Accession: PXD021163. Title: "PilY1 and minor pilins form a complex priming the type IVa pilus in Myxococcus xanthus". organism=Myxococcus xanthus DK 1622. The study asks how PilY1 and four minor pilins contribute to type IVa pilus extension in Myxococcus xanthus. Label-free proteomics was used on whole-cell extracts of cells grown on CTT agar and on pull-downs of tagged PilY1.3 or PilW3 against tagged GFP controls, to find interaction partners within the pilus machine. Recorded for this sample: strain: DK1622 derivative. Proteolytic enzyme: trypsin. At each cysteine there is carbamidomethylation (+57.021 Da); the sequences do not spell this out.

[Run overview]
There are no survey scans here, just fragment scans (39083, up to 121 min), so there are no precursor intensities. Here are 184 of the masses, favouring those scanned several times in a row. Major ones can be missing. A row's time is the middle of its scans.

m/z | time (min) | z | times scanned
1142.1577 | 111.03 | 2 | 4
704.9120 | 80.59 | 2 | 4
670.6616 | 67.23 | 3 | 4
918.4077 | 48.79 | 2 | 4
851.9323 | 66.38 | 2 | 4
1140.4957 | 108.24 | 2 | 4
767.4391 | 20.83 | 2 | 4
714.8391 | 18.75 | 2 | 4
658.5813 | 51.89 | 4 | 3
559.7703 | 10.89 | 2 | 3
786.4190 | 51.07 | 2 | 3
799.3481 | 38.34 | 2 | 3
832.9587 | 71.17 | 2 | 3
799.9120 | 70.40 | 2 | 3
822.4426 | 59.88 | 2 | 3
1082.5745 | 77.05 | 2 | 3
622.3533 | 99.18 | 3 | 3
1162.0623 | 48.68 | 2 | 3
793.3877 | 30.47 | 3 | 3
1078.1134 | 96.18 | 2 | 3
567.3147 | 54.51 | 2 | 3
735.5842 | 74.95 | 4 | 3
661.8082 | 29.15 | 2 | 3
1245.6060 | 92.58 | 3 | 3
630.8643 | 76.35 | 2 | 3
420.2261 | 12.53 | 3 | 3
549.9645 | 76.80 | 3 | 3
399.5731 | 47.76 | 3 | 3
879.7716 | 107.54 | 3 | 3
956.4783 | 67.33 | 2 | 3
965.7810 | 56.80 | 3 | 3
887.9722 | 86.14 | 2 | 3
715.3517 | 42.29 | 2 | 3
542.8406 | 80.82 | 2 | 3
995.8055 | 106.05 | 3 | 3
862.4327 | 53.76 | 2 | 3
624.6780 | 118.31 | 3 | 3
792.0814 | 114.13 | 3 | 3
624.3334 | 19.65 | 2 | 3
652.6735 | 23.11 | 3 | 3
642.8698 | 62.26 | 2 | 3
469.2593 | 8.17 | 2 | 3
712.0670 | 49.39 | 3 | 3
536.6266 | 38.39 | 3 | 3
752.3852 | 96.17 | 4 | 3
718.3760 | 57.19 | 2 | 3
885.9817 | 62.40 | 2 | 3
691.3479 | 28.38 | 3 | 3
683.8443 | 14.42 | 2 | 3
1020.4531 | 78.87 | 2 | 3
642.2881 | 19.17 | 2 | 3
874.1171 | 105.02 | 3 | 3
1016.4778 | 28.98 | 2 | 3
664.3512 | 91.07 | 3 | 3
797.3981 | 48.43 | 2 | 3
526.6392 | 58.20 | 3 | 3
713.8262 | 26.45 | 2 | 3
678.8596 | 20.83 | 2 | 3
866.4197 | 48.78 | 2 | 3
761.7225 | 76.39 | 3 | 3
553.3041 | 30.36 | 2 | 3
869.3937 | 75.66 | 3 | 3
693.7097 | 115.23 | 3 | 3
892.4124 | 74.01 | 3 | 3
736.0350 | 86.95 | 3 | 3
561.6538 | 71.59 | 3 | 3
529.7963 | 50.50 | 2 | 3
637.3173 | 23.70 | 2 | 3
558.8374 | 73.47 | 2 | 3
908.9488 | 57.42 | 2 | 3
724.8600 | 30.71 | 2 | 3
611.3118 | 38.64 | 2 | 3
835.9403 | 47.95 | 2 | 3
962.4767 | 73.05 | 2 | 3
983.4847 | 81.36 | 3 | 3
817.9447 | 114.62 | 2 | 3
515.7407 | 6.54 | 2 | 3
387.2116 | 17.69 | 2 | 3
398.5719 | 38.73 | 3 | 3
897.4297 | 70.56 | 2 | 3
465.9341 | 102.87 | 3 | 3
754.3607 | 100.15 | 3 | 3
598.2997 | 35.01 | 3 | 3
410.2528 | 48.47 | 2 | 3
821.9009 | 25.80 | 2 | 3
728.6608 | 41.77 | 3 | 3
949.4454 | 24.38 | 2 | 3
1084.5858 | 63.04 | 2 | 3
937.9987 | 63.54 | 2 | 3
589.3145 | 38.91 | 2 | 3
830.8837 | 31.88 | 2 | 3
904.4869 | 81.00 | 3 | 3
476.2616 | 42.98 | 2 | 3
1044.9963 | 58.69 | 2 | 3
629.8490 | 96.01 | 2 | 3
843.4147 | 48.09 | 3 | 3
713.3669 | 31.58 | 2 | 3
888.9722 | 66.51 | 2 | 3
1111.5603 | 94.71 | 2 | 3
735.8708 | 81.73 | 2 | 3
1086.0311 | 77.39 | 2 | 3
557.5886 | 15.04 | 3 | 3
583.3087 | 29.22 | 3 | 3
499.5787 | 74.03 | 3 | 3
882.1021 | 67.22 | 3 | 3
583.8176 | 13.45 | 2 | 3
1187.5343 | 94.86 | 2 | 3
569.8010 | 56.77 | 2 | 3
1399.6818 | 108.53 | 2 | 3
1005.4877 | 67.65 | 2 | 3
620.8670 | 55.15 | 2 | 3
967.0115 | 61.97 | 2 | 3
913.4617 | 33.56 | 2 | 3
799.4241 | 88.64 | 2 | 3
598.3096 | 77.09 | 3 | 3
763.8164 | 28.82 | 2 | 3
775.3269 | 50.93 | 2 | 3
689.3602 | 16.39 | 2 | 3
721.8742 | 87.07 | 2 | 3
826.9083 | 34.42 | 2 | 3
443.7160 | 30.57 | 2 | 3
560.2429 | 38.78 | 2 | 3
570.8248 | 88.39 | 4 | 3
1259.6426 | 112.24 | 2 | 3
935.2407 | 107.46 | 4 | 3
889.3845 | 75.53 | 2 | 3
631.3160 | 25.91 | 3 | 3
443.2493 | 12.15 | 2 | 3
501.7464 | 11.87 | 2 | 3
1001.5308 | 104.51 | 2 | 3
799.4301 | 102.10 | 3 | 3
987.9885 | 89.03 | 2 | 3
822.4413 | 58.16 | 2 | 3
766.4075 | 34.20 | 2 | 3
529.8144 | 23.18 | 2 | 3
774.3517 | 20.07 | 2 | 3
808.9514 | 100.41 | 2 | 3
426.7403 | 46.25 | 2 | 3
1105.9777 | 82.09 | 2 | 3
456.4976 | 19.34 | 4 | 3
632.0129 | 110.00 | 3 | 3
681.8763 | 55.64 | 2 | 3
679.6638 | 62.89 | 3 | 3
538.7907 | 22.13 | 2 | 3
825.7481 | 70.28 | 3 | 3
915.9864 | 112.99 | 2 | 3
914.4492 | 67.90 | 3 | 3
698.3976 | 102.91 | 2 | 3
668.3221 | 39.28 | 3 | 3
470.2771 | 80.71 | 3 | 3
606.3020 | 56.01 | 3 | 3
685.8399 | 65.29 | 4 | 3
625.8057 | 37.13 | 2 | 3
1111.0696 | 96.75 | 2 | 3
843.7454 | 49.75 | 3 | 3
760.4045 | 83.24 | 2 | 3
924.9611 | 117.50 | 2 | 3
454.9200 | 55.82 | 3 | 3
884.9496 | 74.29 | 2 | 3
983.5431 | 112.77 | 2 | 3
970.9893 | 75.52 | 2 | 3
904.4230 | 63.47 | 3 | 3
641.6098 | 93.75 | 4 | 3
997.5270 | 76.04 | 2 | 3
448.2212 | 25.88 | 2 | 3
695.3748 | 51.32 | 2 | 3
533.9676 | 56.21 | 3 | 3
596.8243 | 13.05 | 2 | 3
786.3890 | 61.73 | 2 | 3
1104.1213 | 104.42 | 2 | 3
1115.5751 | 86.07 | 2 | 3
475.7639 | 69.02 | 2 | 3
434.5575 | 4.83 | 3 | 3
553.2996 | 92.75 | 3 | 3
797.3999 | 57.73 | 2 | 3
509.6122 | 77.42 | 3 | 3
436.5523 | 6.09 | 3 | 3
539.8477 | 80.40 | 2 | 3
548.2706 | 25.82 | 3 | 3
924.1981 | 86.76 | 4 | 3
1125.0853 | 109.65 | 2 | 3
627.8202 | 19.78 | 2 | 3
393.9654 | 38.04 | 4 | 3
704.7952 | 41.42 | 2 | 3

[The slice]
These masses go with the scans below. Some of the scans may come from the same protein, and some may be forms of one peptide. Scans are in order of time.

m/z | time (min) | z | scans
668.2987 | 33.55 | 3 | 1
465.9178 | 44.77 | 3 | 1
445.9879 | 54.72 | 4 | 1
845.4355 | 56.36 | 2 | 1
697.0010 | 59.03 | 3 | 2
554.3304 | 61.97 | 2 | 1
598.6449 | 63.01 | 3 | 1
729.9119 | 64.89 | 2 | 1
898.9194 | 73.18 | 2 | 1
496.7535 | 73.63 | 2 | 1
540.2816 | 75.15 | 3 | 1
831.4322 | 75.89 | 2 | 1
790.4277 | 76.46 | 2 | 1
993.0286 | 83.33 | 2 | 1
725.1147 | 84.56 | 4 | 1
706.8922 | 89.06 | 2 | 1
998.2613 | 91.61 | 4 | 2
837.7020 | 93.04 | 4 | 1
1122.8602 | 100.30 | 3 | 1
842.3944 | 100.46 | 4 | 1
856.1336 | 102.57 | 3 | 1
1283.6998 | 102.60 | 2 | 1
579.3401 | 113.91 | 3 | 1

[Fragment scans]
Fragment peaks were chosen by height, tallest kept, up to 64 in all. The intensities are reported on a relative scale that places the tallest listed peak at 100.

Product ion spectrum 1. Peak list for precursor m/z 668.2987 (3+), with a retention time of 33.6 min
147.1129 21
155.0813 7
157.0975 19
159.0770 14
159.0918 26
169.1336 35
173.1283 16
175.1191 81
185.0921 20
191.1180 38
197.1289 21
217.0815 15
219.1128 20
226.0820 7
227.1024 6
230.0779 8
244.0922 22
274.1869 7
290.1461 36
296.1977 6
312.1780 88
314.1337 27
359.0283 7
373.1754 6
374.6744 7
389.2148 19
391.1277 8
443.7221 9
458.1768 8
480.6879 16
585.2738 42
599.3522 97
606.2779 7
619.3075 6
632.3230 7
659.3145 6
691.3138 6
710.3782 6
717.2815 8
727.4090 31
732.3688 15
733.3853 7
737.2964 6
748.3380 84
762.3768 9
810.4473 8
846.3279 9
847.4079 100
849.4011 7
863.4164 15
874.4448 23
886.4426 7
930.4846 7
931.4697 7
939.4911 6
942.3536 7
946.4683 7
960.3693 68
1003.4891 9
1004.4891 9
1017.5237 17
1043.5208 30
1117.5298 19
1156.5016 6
Fragment annotation: 847.4079: y7, 312.1780: y2, 748.3380: y6, 175.1191: y1, 960.3693: b9, 585.2738: y5, 169.1336: PV-CO internal, 1043.5208: y9, 314.1337: b3, 244.0922: EN internal, 197.1289: PV internal, 185.0921: b2, 157.0975: a2, 217.0815: TD internal, 159.0770: GT internal, 846.3279: b8, 717.2815: b7, 946.4683: y8, 374.6744: y6 2+, 226.0820: EN-H2O internal, 942.3536: b9-H2O, 227.1024: PE internal, 296.1977: PVV internal, 1156.5016: b11
Putative peptide: SPEMGSQENPVVYGTDHR - good
Protein: Serine protease (MXAN_0587, Q1DER8)

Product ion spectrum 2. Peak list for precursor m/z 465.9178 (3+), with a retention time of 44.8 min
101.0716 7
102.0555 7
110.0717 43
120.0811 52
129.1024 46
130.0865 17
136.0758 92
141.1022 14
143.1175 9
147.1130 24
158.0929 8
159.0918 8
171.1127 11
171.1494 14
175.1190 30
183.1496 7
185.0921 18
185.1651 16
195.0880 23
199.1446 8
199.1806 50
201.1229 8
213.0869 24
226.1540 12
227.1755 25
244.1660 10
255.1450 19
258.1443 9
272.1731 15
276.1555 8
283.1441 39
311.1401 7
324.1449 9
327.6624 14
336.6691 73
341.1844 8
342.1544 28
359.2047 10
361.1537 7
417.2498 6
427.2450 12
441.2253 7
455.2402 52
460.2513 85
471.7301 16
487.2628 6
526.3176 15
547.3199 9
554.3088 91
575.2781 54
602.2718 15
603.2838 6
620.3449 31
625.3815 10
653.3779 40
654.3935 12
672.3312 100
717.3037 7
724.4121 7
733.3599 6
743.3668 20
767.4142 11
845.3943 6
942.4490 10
Fragment annotation: 672.3312: y6, 554.3088: b5, 460.2513: y4, 336.6691: y6 2+, 575.2781: y5, 120.0811: imm(F), 455.2402: b4, 110.0717: imm(H), 653.3779: b6, 175.1190: y1, 342.1544: b3, 213.0869: PD internal, 195.0880: b2, 743.3668: y7, 255.1450: y2-NH3, 185.0921: SP internal, 526.3176: a5, 272.1731: y2, 171.1494: VV-CO internal, 327.6624: y6-H2O 2+, 427.2450: a4, 171.1127: VA internal, 625.3815: a6, 359.2047: y3, 143.1175: VA-CO internal, 324.1449: b3-H2O, 199.1446: VV internal, 158.0929: y1-NH3, 724.4121: b7, 417.2498: GFIV internal
Putative peptide: HGFIVVAPDTSPR - firm
Protein: S-formylglutathione hydrolase (fghA, Q1CWL7)

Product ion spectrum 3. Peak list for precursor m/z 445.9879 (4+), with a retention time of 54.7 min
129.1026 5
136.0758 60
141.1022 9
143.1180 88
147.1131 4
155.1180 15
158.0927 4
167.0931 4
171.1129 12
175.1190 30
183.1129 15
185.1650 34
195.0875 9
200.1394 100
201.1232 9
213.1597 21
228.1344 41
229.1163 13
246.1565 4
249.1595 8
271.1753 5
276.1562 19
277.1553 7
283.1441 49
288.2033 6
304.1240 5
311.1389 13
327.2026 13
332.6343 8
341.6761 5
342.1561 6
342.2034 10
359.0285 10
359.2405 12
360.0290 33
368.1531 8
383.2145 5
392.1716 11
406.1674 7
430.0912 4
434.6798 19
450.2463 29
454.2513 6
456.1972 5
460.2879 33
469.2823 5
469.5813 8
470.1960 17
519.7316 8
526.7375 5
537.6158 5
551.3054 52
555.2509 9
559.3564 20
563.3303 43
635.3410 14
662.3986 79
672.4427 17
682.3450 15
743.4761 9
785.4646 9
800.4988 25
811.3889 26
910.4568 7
Fragment annotation: 143.1180: a2, 460.2879: y4, 175.1190: y1, 800.4988: y8, 559.3564: y5, 672.4427: y6, 635.3410: y13 2+, 171.1129: b2, 359.2405: y3, 743.4761: y7, 555.2509: b12 2+, 519.7316: b11 2+, 469.5813: y14 3+, 288.2033: y2, 342.1561: FGH internal, 469.2823: y9 2+, 537.6158: y16 3+, 271.1753: y2-NH3, 158.0927: y1-NH3
Putative peptide: GIFGHSMGGHGALVTALR - firm
Protein: S-formylglutathione hydrolase (fghA, Q1CWL7)
Further peaks fit a co-eluting peptide: NIVIGFAR [z=2] - 228.1344: b2, 246.1565: y2, 327.2026: b3, 450.2463: y4, 563.3303: y5, 662.3986: y6

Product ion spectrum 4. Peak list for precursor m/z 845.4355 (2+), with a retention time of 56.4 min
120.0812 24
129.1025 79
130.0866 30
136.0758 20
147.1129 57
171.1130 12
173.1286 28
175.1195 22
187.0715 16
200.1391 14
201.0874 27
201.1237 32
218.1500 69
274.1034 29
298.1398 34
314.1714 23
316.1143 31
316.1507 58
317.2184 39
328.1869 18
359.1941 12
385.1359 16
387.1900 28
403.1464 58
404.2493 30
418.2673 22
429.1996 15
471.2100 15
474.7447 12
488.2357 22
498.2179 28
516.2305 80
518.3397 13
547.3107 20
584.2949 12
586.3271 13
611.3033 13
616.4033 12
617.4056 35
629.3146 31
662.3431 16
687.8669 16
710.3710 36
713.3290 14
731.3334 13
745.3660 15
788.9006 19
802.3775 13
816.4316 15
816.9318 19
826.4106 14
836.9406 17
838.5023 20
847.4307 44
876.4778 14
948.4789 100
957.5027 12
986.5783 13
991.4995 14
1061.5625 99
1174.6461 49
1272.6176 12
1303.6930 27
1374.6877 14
Fragment annotation: 948.4789: y8, 1061.5625: y9, 516.2305: b5, 129.1025: y1-H2O, 218.1500: y2, 316.1507: b3, 403.1464: SDAE internal, 147.1129: y1, 1174.6461: y10, 847.4307: y7, 317.2184: y3, 710.3710: y6, 298.1398: b3-H2O, 201.1237: b2, 629.3146: b6, 316.1143: DAE internal, 130.0866: y1-NH3, 274.1034: SDA internal, 173.1286: a2, 498.2179: b5-H2O, 387.1900: b4, 201.0874: AE internal, 1303.6930: y11, 314.1714: AEI internal, 488.2357: a5, 418.2673: y4, 547.3107: y5, 136.0758: imm(Y), 788.9006: y14 2+, 187.0715: DA internal, 687.8669: y12 2+, 429.1996: DAEI internal, 200.1391: y2-H2O, 611.3033: b6-H2O, 474.7447: y8 2+, 359.1941: a4, 1272.6176: b11, 171.1130: VA internal
Putative peptide: LSDAEIITHYETVAK - firm
Protein: Dihydrodipicolinate synthase family protein (MXAN_6731, Q1CXM5)

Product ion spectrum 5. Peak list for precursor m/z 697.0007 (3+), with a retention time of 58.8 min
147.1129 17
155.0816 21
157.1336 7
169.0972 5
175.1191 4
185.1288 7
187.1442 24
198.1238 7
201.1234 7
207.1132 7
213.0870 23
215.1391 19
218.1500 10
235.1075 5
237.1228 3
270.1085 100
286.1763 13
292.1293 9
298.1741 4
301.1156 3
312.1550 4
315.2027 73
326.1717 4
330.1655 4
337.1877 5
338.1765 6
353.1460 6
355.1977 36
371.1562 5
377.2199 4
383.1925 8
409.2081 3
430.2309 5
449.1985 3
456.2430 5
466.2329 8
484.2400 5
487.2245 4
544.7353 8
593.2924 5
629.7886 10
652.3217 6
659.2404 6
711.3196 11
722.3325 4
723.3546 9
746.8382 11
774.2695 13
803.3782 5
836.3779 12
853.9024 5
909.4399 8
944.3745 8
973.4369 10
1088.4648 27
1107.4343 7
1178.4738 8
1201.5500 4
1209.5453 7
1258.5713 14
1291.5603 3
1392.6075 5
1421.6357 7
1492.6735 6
Fragment annotation: nothing assigned
Putative peptide: no peptide assigned

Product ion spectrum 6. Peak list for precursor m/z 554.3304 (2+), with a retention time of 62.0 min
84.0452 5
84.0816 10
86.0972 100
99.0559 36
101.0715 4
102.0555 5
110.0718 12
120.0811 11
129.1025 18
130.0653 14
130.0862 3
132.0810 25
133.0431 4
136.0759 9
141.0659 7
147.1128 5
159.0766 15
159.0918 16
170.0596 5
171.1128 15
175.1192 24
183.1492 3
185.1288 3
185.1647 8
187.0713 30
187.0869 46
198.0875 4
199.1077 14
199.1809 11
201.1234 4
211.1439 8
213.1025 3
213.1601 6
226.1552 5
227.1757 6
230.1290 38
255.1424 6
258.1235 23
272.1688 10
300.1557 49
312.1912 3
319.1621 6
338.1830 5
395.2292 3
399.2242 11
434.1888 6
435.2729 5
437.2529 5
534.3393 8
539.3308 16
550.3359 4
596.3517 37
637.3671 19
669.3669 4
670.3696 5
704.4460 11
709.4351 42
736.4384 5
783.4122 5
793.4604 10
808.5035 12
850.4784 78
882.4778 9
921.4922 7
Fragment annotation: 86.0972: imm(L/I), 300.1557: b3, 709.4351: y7, 596.3517: y6, 187.0713: b2, 175.1192: y1, 539.3308: y5, 159.0766: a2, 808.5035: y8, 399.2242: b4, 272.1688: y2, 255.1424: y2-NH3
Putative peptide: DALVIGPGIPR - firm
Protein: Bifunctional NAD(P)H-hydrate repair enzyme (nnrD, Q1D4A1)
Further peaks fit a co-eluting peptide: AWGGVSLVYR [z=2] - 258.1235: b2, 338.1830: y2, 437.2529: y3, 550.3359: y4, 637.3671: y5, 736.4384: y6, 793.4604: y7, 850.4784: y8

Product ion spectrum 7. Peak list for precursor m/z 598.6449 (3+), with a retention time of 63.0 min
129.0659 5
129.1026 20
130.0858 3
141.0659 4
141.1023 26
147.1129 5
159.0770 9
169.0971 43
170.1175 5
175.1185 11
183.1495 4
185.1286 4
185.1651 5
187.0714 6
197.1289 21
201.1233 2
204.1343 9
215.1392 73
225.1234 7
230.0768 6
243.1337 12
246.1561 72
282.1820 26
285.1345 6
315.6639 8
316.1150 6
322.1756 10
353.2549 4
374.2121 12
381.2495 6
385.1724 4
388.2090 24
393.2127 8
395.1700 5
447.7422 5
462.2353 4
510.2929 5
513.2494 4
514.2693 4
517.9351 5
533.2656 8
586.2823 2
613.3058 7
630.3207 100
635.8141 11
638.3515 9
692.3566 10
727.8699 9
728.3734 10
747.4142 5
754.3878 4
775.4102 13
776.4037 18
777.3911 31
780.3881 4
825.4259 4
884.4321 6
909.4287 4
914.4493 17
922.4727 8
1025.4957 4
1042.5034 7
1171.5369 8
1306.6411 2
Fragment annotation: 630.3207: y6, 215.1392: a2, 246.1561: y2, 169.0971: PA internal, 777.3911: y7, 141.1023: PA-CO internal, 282.1820: LPA internal, 776.4037: y14 2+, 914.4493: y8, 243.1337: b2, 635.8141: y11 2+, 175.1185: y1, 692.3566: y12 2+, 728.3734: y13 2+ iso1, 322.1756: b3-H2O, 638.3515: PALVEQ internal, 727.8699: y13 2+, 159.0770: DA-CO internal, 393.2127: b4-H2O, 533.2656: y5, 1171.5369: y10, 315.6639: y6 2+, 613.3058: y6-NH3, 1042.5034: y9, 225.1234: b2-H2O, 187.0714: DA internal, 381.2495: PALV internal, 285.1345: HF internal, 517.9351: y14 3+, 395.1700: EQH internal, 510.2929: PALVE internal, 462.2353: y4, 1025.4957: y9-NH3, 185.1286: AL internal, 513.2494: y9-NH3 2+, 385.1724: PATD internal, 586.2823: y10 2+
Putative peptide: ELPALVEQHFPATDAR - firm
Protein: S-formylglutathione hydrolase (fghA, Q1CWL7)

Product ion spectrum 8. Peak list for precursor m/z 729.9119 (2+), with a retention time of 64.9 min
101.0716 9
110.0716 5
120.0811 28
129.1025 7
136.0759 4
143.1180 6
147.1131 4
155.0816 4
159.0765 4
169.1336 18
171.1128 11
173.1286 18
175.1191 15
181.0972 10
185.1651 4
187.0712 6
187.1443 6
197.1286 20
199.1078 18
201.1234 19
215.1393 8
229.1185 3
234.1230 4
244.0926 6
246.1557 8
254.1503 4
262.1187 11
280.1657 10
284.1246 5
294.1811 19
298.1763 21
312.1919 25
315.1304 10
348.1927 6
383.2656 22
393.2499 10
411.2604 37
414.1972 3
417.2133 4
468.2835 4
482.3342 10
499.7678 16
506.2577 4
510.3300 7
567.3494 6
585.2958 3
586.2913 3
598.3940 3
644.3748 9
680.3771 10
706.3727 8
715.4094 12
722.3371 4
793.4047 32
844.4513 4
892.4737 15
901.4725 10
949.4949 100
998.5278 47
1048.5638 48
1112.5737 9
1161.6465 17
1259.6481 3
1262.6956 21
Fragment annotation: 949.4949: y9, 1048.5638: y10, 411.2604: b4, 793.4047: y7, 312.1919: PTL internal, 383.2656: a4, 298.1763: b3, 1262.6956: y12, 197.1286: b2, 294.1811: PTL-H2O internal, 199.1078: PT internal, 169.1336: a2, 1161.6465: y11, 892.4737: y8, 175.1191: y1, 171.1128: PT-CO internal, 280.1657: b3-H2O, 181.0972: PT-H2O internal, 482.3342: a5, 393.2499: b4-H2O, 680.3771: y13 2+, 706.3727: y6, 215.1393: TL internal, 510.3300: b5, 187.1443: TL-CO internal, 567.3494: b6, 468.2835: PTLVG internal, 506.2577: y4
Putative peptide: VPTLVGVSSLTTER - firm
Protein: Dihydrodipicolinate synthase family protein (MXAN_6731, Q1CXM5)
Further peaks fit a co-eluting peptide: SLFNPGEAGLVEAR [z=2] - 201.1234: b2, 246.1557: y2, 348.1927: b3, 644.3748: y6, 715.4094: y7, 844.4513: y8, 901.4725: y9, 998.5278: y10, 1112.5737: y11

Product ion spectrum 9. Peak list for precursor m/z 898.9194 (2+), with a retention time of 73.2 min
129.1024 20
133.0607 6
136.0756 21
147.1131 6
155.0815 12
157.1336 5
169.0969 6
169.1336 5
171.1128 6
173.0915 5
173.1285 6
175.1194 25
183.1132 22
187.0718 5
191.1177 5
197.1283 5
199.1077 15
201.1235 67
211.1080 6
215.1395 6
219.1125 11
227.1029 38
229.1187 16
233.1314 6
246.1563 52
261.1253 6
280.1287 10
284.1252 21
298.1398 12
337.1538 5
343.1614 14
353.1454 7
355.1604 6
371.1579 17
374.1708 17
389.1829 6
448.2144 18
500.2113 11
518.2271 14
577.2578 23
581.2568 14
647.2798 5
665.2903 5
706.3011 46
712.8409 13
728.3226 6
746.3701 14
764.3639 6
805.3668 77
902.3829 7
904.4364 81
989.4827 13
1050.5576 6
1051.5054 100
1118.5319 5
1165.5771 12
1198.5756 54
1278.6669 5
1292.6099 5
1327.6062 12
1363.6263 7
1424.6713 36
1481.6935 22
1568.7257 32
Fragment annotation: 1051.5054: y9, 904.4364: y8, 805.3668: y7, 201.1235: a2, 1198.5756: y10, 246.1563: y2, 706.3011: y6, 227.1029: PE internal, 1424.6713: y12, 1568.7257: y14, 175.1194: y1, 577.2578: y5, 1481.6935: y13, 284.1252: GPE internal, 448.2144: y4, 374.1708: PEF internal, 371.1579: SGPE internal, 229.1187: b2, 199.1077: PE-CO internal, 581.2568: b6-H2O, 712.8409: y12 2+, 1327.6062: y11, 155.0815: GP internal, 298.1398: b3-H2O, 211.1080: b2-H2O, 355.1604: b4-H2O, 728.3226: b7-H2O, 187.0718: DA internal
Putative peptide: EVSGPEFFVVEESDAR - firm
Protein: Bifunctional NAD(P)H-hydrate repair enzyme (nnrD, Q1D4A1)

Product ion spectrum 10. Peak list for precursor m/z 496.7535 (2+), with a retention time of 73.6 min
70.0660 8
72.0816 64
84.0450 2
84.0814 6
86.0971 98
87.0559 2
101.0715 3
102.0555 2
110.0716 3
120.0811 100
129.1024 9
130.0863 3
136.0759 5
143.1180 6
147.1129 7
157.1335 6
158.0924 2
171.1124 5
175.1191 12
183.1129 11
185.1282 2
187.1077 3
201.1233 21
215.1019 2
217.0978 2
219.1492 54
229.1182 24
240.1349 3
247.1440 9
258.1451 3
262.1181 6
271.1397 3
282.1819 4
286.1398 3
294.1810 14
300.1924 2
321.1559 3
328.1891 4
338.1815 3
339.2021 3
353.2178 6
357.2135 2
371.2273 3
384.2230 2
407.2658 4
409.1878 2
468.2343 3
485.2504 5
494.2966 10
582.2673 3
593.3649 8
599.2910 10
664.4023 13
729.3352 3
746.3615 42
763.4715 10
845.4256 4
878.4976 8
Fragment annotation: 120.0811: imm(F), 72.0816: imm(V), 219.1492: a2, 746.3615: y5, 175.1191: y1, 599.2910: y4, 247.1440: b2, 262.1181: FN internal, 485.2504: y3, 136.0759: imm(Y), 845.4256: y6, 338.1815: y2, 321.1559: y2-NH3, 582.2673: y4-NH3, 729.3352: y5-NH3, 409.1878: FNF internal, 158.0924: y1-NH3, 87.0559: imm(N)
Putative peptide: FVFNFYR - firm
Protein: Serine protease (MXAN_0587, Q1DER8)
Further peaks fit a co-eluting peptide: LDVAVSLFK [z=2] - 147.1129: y1, 229.1182: b2, 294.1810: y2, 328.1891: b3, 407.2658: y3, 494.2966: y4, 593.3649: y5, 664.4023: y6, 763.4715: y7, 878.4976: y8

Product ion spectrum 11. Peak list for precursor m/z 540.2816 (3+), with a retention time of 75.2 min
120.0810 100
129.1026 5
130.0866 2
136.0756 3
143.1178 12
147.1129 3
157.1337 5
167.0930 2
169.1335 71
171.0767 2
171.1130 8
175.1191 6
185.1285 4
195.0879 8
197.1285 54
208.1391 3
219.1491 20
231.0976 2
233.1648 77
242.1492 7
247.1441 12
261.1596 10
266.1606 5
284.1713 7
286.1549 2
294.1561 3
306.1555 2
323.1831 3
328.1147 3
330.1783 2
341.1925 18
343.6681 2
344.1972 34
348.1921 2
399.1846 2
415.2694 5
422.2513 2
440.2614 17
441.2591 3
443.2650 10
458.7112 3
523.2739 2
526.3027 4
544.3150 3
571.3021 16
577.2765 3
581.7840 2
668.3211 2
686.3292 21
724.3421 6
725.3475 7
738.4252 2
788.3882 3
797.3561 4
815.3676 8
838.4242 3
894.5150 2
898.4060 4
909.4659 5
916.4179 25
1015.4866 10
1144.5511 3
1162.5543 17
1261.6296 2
Fragment annotation: nothing assigned
Putative peptide: no confident match

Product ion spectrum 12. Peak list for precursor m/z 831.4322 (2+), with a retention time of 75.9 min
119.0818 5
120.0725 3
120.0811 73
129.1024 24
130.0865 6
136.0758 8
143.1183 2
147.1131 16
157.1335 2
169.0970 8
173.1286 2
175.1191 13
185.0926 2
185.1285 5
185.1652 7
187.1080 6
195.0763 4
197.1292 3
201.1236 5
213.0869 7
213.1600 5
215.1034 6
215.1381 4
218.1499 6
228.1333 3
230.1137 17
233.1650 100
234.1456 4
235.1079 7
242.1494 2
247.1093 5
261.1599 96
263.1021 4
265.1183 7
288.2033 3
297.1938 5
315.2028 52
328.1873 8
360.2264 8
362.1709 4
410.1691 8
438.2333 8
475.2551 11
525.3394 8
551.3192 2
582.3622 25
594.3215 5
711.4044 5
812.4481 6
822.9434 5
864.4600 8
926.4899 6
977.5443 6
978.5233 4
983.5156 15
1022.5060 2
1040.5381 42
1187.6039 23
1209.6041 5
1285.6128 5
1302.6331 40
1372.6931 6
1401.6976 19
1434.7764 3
Fragment annotation: 233.1650: a2, 261.1599: b2, 120.0811: imm(F), 315.2028: y3, 1040.5381: y11, 1302.6331: y13, 582.3622: y6, 129.1024: y1-H2O, 1187.6039: y12, 1401.6976: y14, 147.1131: y1, 983.5156: y10, 475.2551: b4, 525.3394: y5, 328.1873: LVD internal, 360.2264: b3, 169.0970: PA internal, 235.1079: DF-CO internal, 185.1652: LV-CO internal, 187.1080: VD-CO internal, 926.4899: y9, 812.4481: y8, 130.0865: y1-NH3, 218.1499: y2, 215.1034: VD internal, 711.4044: y7, 201.1236: y2-NH3, 1285.6128: y13-NH3, 213.1600: LV internal, 297.1938: y3-H2O, 263.1021: DF internal, 362.1709: VDF internal
Putative peptide: FLVDFGGNTEGPLPAK - firm
Protein: DUF6484 domain-containing protein (MXAN_2094, Q1DAK1)

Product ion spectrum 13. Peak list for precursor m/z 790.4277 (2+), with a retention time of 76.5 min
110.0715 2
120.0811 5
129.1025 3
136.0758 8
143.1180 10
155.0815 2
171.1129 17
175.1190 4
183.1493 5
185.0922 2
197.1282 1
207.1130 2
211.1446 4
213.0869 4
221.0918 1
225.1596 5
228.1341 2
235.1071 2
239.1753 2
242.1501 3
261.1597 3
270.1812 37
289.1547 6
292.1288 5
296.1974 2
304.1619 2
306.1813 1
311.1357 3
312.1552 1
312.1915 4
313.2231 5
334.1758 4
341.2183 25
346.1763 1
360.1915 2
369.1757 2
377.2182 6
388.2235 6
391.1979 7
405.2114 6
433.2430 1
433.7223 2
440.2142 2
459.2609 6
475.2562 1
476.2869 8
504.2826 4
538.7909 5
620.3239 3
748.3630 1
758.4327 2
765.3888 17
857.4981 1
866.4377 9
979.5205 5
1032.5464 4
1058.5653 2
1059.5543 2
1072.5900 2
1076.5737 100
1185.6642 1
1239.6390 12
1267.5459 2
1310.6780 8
Fragment annotation: 1076.5737: y10, 270.1812: b3, 341.2183: b4, 765.3888: y7, 171.1129: b2, 1239.6390: y11, 143.1180: a2, 866.4377: y8, 136.0758: imm(Y), 1310.6780: y12, 476.2869: a5, 459.2609: ITPF internal, 313.2231: a4, 538.7909: y10 2+, 183.1493: PI-CO internal, 120.0811: imm(F), 979.5205: y9, 312.1915: PIT internal, 175.1190: y1, 504.2826: b5, 334.1758: VAY internal, 211.1446: PI internal, 620.3239: y11 2+, 235.1071: AY internal, 207.1130: AY-CO internal, 1059.5543: y10-NH3, 433.7223: y8 2+, 1058.5653: y10-H2O, 475.2562: YPIT internal, 346.1763: TPF internal, 748.3630: y7-NH3
Putative peptide: GIVAYPITPFTSTGR - firm
Protein: Dihydrodipicolinate synthase family protein (MXAN_6731, Q1CXM5)

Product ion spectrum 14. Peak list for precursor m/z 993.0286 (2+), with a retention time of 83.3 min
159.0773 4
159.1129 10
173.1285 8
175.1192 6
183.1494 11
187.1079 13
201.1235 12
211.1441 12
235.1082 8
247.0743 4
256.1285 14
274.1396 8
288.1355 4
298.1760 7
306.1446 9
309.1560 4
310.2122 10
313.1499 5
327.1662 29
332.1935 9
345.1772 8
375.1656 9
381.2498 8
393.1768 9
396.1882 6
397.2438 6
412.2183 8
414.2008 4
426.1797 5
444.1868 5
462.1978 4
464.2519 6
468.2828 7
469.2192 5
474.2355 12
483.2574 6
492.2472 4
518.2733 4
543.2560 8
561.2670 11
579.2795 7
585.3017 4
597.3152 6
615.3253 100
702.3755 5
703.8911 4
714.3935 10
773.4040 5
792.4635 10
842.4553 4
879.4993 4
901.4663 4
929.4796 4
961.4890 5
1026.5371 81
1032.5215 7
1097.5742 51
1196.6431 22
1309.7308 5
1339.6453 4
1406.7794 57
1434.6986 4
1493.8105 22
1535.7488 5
Fragment annotation: 615.3253: y5, 1026.5371: y9, 1406.7794: y13, 1097.5742: y10, 327.1662: b4-H2O, 1196.6431: y11, 1493.8105: y14, 256.1285: b3-H2O, 187.1079: b2, 211.1441: PI internal, 474.2355: b5-H2O, 183.1494: PI-CO internal, 561.2670: b6-H2O, 159.1129: a2, 310.2122: PIV internal, 714.3935: y6, 332.1935: y3, 306.1446: SAF internal, 393.1768: SAFS internal, 345.1772: b4, 412.2183: PSQV internal, 381.2498: PIVA internal, 235.1082: FS internal, 274.1396: b3, 579.2795: b6, 298.1760: SPI internal, 397.2438: SPIV internal, 464.2519: a5, 313.1499: PSQ internal, 469.2192: PWGQ internal, 1309.7308: y12, 288.1355: SAF-H2O internal, 492.2472: b5, 703.8911: y13 2+, 518.2733: y4, 929.4796: y8, 842.4553: y7, 159.0773: SA internal
Putative peptide: SVSAFSPIVAPSQVPWGQK - firm
Protein: S-formylglutathione hydrolase (fghA, Q1CWL7)

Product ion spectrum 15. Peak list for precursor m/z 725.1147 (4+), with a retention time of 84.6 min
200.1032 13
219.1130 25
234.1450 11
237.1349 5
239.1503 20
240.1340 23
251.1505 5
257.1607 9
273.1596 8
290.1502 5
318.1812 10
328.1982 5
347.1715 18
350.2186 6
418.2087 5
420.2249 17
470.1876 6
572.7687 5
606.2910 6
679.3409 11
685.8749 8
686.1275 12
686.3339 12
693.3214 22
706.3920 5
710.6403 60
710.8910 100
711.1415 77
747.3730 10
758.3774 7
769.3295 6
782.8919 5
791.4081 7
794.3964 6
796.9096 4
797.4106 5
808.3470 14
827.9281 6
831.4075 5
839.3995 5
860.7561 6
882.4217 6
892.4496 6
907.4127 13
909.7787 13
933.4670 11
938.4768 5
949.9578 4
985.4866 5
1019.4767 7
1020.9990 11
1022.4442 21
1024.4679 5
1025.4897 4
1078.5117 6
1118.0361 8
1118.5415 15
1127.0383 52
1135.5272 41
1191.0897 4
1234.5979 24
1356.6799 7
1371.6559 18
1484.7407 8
Fragment annotation: nothing assigned
Putative peptide: unassigned

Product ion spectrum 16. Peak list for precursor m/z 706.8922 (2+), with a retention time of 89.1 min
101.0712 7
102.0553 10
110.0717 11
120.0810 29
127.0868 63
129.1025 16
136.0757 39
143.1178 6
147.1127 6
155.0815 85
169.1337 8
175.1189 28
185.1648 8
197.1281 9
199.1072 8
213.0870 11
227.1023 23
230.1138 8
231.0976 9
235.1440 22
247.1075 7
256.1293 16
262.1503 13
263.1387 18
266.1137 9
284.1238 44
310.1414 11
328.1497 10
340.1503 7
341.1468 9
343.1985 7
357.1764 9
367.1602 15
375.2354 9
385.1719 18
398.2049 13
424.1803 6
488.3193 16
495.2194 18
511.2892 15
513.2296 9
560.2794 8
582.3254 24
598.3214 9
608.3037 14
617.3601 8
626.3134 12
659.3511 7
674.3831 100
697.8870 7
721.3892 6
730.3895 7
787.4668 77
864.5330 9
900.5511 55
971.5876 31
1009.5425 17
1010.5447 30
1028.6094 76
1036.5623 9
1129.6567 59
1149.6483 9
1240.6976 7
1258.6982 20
Fragment annotation: 674.3831: y6, 155.0815: b2, 787.4668: y7, 1028.6094: y10, 127.0868: a2, 1129.6567: y11, 900.5511: y8, 284.1238: b3, 971.5876: y9, 175.1189: y1, 227.1023: PE internal, 1258.6982: y12, 385.1719: b4, 495.2194: b6-H2O, 256.1293: a3, 488.3193: y4, 367.1602: b4-H2O, 608.3037: b7-H2O, 262.1503: y2, 626.3134: b7, 310.1414: PET-H2O internal, 213.0870: ET-H2O internal, 328.1497: PET internal, 102.0553: imm(E), 231.0976: ET internal, 513.2296: b6, 598.3214: a7, 357.1764: a4, 375.2354: y3, 266.1137: b3-H2O, 617.3601: y5, 199.1072: PE-CO internal, 230.1138: TGA internal, 1240.6976: y12-H2O, 697.8870: p-H2O 2+, 343.1985: TGAL internal, 721.3892: b8-H2O, 424.1803: b5-H2O
Putative peptide: GPETGALIGELLSR - firm
Protein: Bifunctional NAD(P)H-hydrate repair enzyme (nnrD, Q1D4A1)

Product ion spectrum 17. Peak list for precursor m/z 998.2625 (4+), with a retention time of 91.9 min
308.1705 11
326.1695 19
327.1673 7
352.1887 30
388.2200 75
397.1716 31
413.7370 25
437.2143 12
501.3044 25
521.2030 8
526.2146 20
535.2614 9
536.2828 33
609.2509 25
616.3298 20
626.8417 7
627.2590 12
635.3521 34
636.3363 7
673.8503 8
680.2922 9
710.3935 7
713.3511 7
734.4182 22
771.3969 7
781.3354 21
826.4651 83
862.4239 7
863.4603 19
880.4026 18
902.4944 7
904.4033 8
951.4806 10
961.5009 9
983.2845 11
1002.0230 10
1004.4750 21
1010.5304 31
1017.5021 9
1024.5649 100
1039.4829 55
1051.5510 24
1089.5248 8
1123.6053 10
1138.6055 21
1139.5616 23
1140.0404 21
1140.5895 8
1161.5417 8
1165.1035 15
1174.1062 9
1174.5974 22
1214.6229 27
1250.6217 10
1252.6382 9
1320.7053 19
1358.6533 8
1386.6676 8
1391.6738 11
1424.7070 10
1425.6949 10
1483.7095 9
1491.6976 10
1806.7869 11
Fragment annotation: nothing assigned
Putative peptide: unassigned

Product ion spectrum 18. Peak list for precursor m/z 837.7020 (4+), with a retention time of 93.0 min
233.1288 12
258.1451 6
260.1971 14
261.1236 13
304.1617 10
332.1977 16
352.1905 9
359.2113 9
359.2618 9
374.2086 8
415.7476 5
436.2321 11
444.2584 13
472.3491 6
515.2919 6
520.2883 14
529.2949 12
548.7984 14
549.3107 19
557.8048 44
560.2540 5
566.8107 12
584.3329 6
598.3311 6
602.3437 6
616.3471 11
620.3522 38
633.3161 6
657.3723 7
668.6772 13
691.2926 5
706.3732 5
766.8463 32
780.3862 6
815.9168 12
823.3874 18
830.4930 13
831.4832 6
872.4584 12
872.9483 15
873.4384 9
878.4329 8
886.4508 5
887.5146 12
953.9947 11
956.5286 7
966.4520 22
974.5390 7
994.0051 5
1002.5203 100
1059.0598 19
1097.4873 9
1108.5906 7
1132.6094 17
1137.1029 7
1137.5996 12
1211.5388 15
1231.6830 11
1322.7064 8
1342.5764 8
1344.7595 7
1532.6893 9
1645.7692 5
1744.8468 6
Fragment annotation: 1002.5203: y17 2+, 557.8048: b13-H2O 2+, 620.3522: b7, 549.3107: b6, 1059.0598: y18 2+, 1132.6094: b13, 260.1971: y2, 444.2584: b10 2+, 668.6772: y17 3+, 830.4930: b9, 261.1236: PY internal, 887.5146: b10, 529.2949: b12-H2O 2+, 872.4584: y15 2+, 566.8107: b13 2+, 1137.5996: y20 2+ iso1, 233.1288: PY-CO internal, 815.9168: y14 2+, 1231.6830: b14, 616.3471: b14 2+, 436.2321: b5, 953.9947: y16 2+, 359.2113: b8 2+, 359.2618: y3, 374.2086: LPY internal, 1137.1029: y20 2+, 956.5286: b11-H2O, 1108.5906: y19 2+, 657.3723: y11 2+, 974.5390: b11, 1344.7595: b15, 584.3329: y10-NH3 2+, 472.3491: y4, 602.3437: b7-H2O, 258.1451: LGS internal, 994.0051: y17-NH3 2+, 706.3732: y18 3+, 415.7476: b9 2+, 691.2926: PYLSDD internal
Putative peptide: AGVHAIAPLGSTGVLPYLSDDEREQVAEIVIK - fair / AGVHAIAPLGSTGVLPYLSDDEREQVAELVIK - speculative
The sequence fits with Ile and with Leu.
Protein: Dihydrodipicolinate synthase family protein (MXAN_6731, Q1CXM5)

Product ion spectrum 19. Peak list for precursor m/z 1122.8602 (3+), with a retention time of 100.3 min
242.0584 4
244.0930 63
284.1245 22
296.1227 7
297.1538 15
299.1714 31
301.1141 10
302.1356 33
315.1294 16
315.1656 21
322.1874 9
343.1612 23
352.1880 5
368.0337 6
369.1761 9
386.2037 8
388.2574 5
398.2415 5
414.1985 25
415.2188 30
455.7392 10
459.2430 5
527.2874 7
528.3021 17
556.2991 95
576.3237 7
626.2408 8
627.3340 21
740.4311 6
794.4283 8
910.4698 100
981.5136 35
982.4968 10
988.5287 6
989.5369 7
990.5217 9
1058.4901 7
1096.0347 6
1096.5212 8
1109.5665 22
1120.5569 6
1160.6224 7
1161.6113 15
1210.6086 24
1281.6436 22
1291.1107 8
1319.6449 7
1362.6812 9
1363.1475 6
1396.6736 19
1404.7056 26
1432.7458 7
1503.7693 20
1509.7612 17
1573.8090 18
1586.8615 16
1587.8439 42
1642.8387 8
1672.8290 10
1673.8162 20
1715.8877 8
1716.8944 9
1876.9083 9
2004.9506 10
Fragment annotation: 910.4698: y7, 556.2991: y4, 244.0930: b3, 981.5136: y8, 299.1714: LGQ internal, 414.1985: b5, 1210.6086: y10, 343.1612: b4, 1109.5665: y9, 1281.6436: y11, 315.1656: a4, 627.3340: y5, 1396.6736: y12, 1509.7612: y13, 297.1538: QAP internal, 301.1141: AND internal, 2004.9506: y18, 1672.8290: y14, 455.7392: y7 2+, 322.1874: y2, 1876.9083: y16, 626.2408: b7-NH3, 1291.1107: y23 2+, 386.2037: a5, 1058.4901: y19-NH3 2+, 459.2430: y3
Putative peptide: GDAVANDAAYDLGQGAGFYLDATQAPWAPHFR at M+1 - good
Protein: S-formylglutathione hydrolase (fghA, Q1CWL7)

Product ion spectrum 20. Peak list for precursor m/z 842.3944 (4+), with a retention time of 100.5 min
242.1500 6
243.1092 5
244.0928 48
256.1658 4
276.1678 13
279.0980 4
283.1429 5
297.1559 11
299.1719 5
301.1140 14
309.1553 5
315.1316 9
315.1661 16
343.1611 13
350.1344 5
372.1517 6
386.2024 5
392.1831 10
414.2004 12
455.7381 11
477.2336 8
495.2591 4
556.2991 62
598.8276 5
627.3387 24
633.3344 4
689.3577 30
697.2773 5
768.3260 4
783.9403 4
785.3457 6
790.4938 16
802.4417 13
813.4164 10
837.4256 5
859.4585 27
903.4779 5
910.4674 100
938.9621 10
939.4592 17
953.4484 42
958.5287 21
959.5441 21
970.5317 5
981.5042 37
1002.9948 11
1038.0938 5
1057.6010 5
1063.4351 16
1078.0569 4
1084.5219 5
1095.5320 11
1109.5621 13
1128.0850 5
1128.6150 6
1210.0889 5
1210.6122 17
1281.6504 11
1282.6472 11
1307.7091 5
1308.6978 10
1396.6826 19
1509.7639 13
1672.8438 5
Fragment annotation: 910.4674: y7, 556.2991: y4, 244.0928: b3, 981.5042: y8, 627.3387: y5, 1396.6826: y12, 1210.6122: y10, 939.4592: y16 2+ iso1, 315.1661: a4, 1063.4351: b11, 301.1140: AND internal, 343.1611: b4, 1509.7639: y13, 1109.5621: y9, 414.2004: b5, 297.1559: QAP internal, 1282.6472: y11 iso1, 1095.5320: y20 2+, 1281.6504: y11, 1002.9948: y18 2+, 455.7381: y7 2+, 392.1831: YDL internal, 813.4164: y6, 938.9621: y16 2+, 785.3457: b9, 242.1500: AVA internal, 372.1517: ANDA internal, 243.1092: GQG internal, 697.2773: b8-NH3, 386.2024: a5, 299.1719: LGQ internal, 1672.8438: y14, 350.1344: AYD internal, 279.0980: YD internal, 768.3260: b9-NH3
Putative peptide: GDAVANDAAYDLGQGAGFYLDATQAPWAPHFR at M+1 - good
Protein: S-formylglutathione hydrolase (fghA, Q1CWL7)

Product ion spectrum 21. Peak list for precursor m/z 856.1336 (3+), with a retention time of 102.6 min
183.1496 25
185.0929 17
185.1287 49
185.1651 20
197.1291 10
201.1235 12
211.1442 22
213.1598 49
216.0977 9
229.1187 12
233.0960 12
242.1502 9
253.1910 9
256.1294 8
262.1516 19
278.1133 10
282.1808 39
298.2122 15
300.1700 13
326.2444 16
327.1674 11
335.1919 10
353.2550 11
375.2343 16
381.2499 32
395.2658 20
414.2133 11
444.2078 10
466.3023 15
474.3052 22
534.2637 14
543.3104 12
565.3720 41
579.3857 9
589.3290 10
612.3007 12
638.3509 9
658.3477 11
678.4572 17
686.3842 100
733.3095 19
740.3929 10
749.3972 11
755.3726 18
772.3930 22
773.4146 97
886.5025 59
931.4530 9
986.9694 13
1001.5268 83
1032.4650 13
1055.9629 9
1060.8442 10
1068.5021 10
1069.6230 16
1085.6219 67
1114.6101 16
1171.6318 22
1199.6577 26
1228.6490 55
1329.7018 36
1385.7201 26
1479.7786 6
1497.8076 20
Fragment annotation: 686.3842: y6, 773.4146: y7, 1001.5268: y9, 886.5025: y8, 1228.6490: y12, 185.1287: b2, 282.1808: AIP internal, 1329.7018: y13, 381.2499: PIAV internal, 183.1496: IP-CO internal, 211.1442: IP internal, 474.3052: y4, 1171.6318: y11, 395.2658: b4, 1497.8076: y15, 262.1516: y2, 678.4572: b7, 185.0929: SP internal, 375.2343: y3, 1114.6101: y10, 298.2122: b3, 201.1235: LS internal, 229.1187: LD internal, 327.1674: PATG internal, 749.3972: y15 2+, 740.3929: y15-H2O 2+, 278.1133: YN internal, 589.3290: y5, 216.0977: TGG internal, 579.3857: b6, 1479.7786: y15-H2O
Putative peptide: IAIPIAVYNNPATGGLDLSPDVISR - firm
Protein: Dihydrodipicolinate synthase family protein (MXAN_6731, Q1CXM5)
Further peaks fit a co-eluting peptide: LVIWNPQDLAIITSK [z=2] - 213.1598: b2, 326.2444: b3, 335.1919: y3, 1085.6219: y10, 1199.6577: y11

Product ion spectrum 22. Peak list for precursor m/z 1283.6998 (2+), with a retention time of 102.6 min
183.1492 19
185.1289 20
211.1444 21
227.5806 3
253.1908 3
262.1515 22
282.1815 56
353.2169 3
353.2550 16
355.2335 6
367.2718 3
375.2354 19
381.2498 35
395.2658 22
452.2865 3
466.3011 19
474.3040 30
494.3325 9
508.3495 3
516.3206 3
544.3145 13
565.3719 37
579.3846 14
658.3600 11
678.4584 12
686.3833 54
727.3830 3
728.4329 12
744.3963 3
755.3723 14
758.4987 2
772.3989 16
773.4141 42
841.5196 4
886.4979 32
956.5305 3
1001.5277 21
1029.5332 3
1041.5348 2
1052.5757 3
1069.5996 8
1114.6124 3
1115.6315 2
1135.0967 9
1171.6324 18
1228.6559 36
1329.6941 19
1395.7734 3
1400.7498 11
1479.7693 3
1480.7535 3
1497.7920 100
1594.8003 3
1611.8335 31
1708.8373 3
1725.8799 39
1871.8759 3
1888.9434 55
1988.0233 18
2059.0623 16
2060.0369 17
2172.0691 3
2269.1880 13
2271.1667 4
Same neutral mass as scan 21, in a different charge state and at about the same time. Recurring here: scan 21's y7, y8, y9, y10, y11, y12, y13 and y15.
Fragment annotation: 1497.7920: y15, 282.1815: AIP internal, 1888.9434: y18, 686.3833: y6, 773.4141: y7, 1725.8799: y17, 1228.6559: y12, 381.2498: PIAV internal, 886.4979: y8, 1611.8335: y16, 474.3040: y4, 395.2658: b4, 262.1515: y2, 1001.5277: y9, 211.1444: IP internal, 185.1289: b2, 1329.6941: y13, 375.2354: y3, 183.1492: IP-CO internal, 1988.0233: y19, 1171.6324: y11, 2059.0623: y20, 579.3846: b6, 544.3145: PIAVY internal, 2269.1880: y22, 678.4584: b7, 1400.7498: y14, 658.3600: PIAVYN internal, 1135.0967: y22 2+, 1069.5996: b10, 841.5196: b8, 1479.7693: y15-H2O, 367.2718: a4, 1114.6124: y10, 1594.8003: y16-NH3, 508.3495: b5, 1480.7535: y15-NH3, 1395.7734: b14, 1052.5757: b10-NH3
Putative peptide: IAIPIAVYNNPATGGLDLSPDVISR - firm
Protein: Dihydrodipicolinate synthase family protein (MXAN_6731, Q1CXM5)

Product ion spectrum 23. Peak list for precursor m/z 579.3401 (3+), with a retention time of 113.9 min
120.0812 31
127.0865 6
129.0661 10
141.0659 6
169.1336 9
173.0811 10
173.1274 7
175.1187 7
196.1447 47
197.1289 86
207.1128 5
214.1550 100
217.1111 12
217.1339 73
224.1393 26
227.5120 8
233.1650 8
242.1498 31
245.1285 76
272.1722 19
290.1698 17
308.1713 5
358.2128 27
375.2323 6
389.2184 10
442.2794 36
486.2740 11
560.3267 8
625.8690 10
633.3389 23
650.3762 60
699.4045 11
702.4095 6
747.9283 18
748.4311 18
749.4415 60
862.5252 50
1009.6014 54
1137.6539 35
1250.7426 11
Fragment annotation: 214.1550: a2, 245.1285: PF internal, 217.1339: PF-CO internal, 650.3762: y6, 749.4415: y7, 1009.6014: y9, 862.5252: y8, 442.2794: y4, 1137.6539: y10, 242.1498: b2, 120.0812: imm(F), 358.2128: LPF internal, 224.1393: b2-H2O, 633.3389: y6-NH3, 272.1722: y2, 748.4311: y13 2+ iso1, 747.9283: y13 2+, 290.1698: y5 2+, 699.4045: y12 2+, 1250.7426: y11, 486.2740: b4, 389.2184: FLQ internal, 625.8690: y11 2+, 175.1187: y1, 308.1713: VAH internal
Putative peptide: QLPFLQFIVAHGLPR - firm
Protein: Dihydrodipicolinate synthase family protein (MXAN_6731, Q1CXM5)

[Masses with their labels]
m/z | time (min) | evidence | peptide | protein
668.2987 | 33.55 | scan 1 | SPEMGSQENPVVYGTDHR | Serine protease (Q1DER8)
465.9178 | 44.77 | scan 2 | HGFIVVAPDTSPR | fghA
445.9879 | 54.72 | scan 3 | GIFGHSMGGHGALVTALR | fghA
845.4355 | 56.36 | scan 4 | LSDAEIITHYETVAK | Dihydrodipicolinate synthase family protein (Q1CXM5)
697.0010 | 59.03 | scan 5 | not assigned | -
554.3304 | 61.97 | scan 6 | DALVIGPGIPR | nnrD
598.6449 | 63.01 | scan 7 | ELPALVEQHFPATDAR | fghA
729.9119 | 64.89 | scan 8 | VPTLVGVSSLTTER | Dihydrodipicolinate synthase family protein (Q1CXM5)
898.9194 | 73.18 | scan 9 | EVSGPEFFVVEESDAR | nnrD
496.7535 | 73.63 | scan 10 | FVFNFYR | Serine protease (Q1DER8)
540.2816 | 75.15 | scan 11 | not assigned | -
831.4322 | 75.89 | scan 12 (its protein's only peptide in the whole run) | FLVDFGGNTEGPLPAK | DUF6484 domain-containing protein (Q1DAK1) (rests on one peptide)
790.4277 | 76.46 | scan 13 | GIVAYPITPFTSTGR | Dihydrodipicolinate synthase family protein (Q1CXM5)
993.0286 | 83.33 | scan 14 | SVSAFSPIVAPSQVPWGQK | fghA
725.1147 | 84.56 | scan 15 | not assigned | -
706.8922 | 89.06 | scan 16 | GPETGALIGELLSR | nnrD
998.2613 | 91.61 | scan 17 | not assigned | -
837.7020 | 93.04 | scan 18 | AGVHAIAPLGSTGVLPYLSDDEREQVAEIVIK (I or L uncertain) | Dihydrodipicolinate synthase family protein (Q1CXM5)
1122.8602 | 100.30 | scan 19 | GDAVANDAAYDLGQGAGFYLDATQAPWAPHFR at M+1 | fghA
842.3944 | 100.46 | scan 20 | GDAVANDAAYDLGQGAGFYLDATQAPWAPHFR at M+1 | fghA
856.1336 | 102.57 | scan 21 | IAIPIAVYNNPATGGLDLSPDVISR | Dihydrodipicolinate synthase family protein (Q1CXM5)
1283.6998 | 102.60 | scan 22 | IAIPIAVYNNPATGGLDLSPDVISR | Dihydrodipicolinate synthase family protein (Q1CXM5)
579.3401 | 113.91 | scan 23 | QLPFLQFIVAHGLPR | Dihydrodipicolinate synthase family protein (Q1CXM5)

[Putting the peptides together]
- Scans 1 and 10: 2 peptides of Serine protease (MXAN_0587, Q1DER8). These scans cover residues 38-55 and 147-153 of its 439 residues.
- Scans 2, 3, 7, 14, 19 and 20: 5 peptides of S-formylglutathione hydrolase (fghA, Q1CWL7). These scans cover residues 73-117, 125-158 and 165-183 of its 283 residues.
- Scans 4, 8, 13, 18, 21, 22 and 23: 6 peptides of Dihydrodipicolinate synthase family protein (MXAN_6731, Q1CXM5). These scans cover residues 7-21, 37-68, 74-87, 113-127, 129-153 and 239-253 of its 297 residues.
- Scans 6, 9 and 16: 3 peptides of Bifunctional NAD(P)H-hydrate repair enzyme (nnrD, Q1D4A1). These scans cover residues 217-232 and 324-348 of its 511 residues.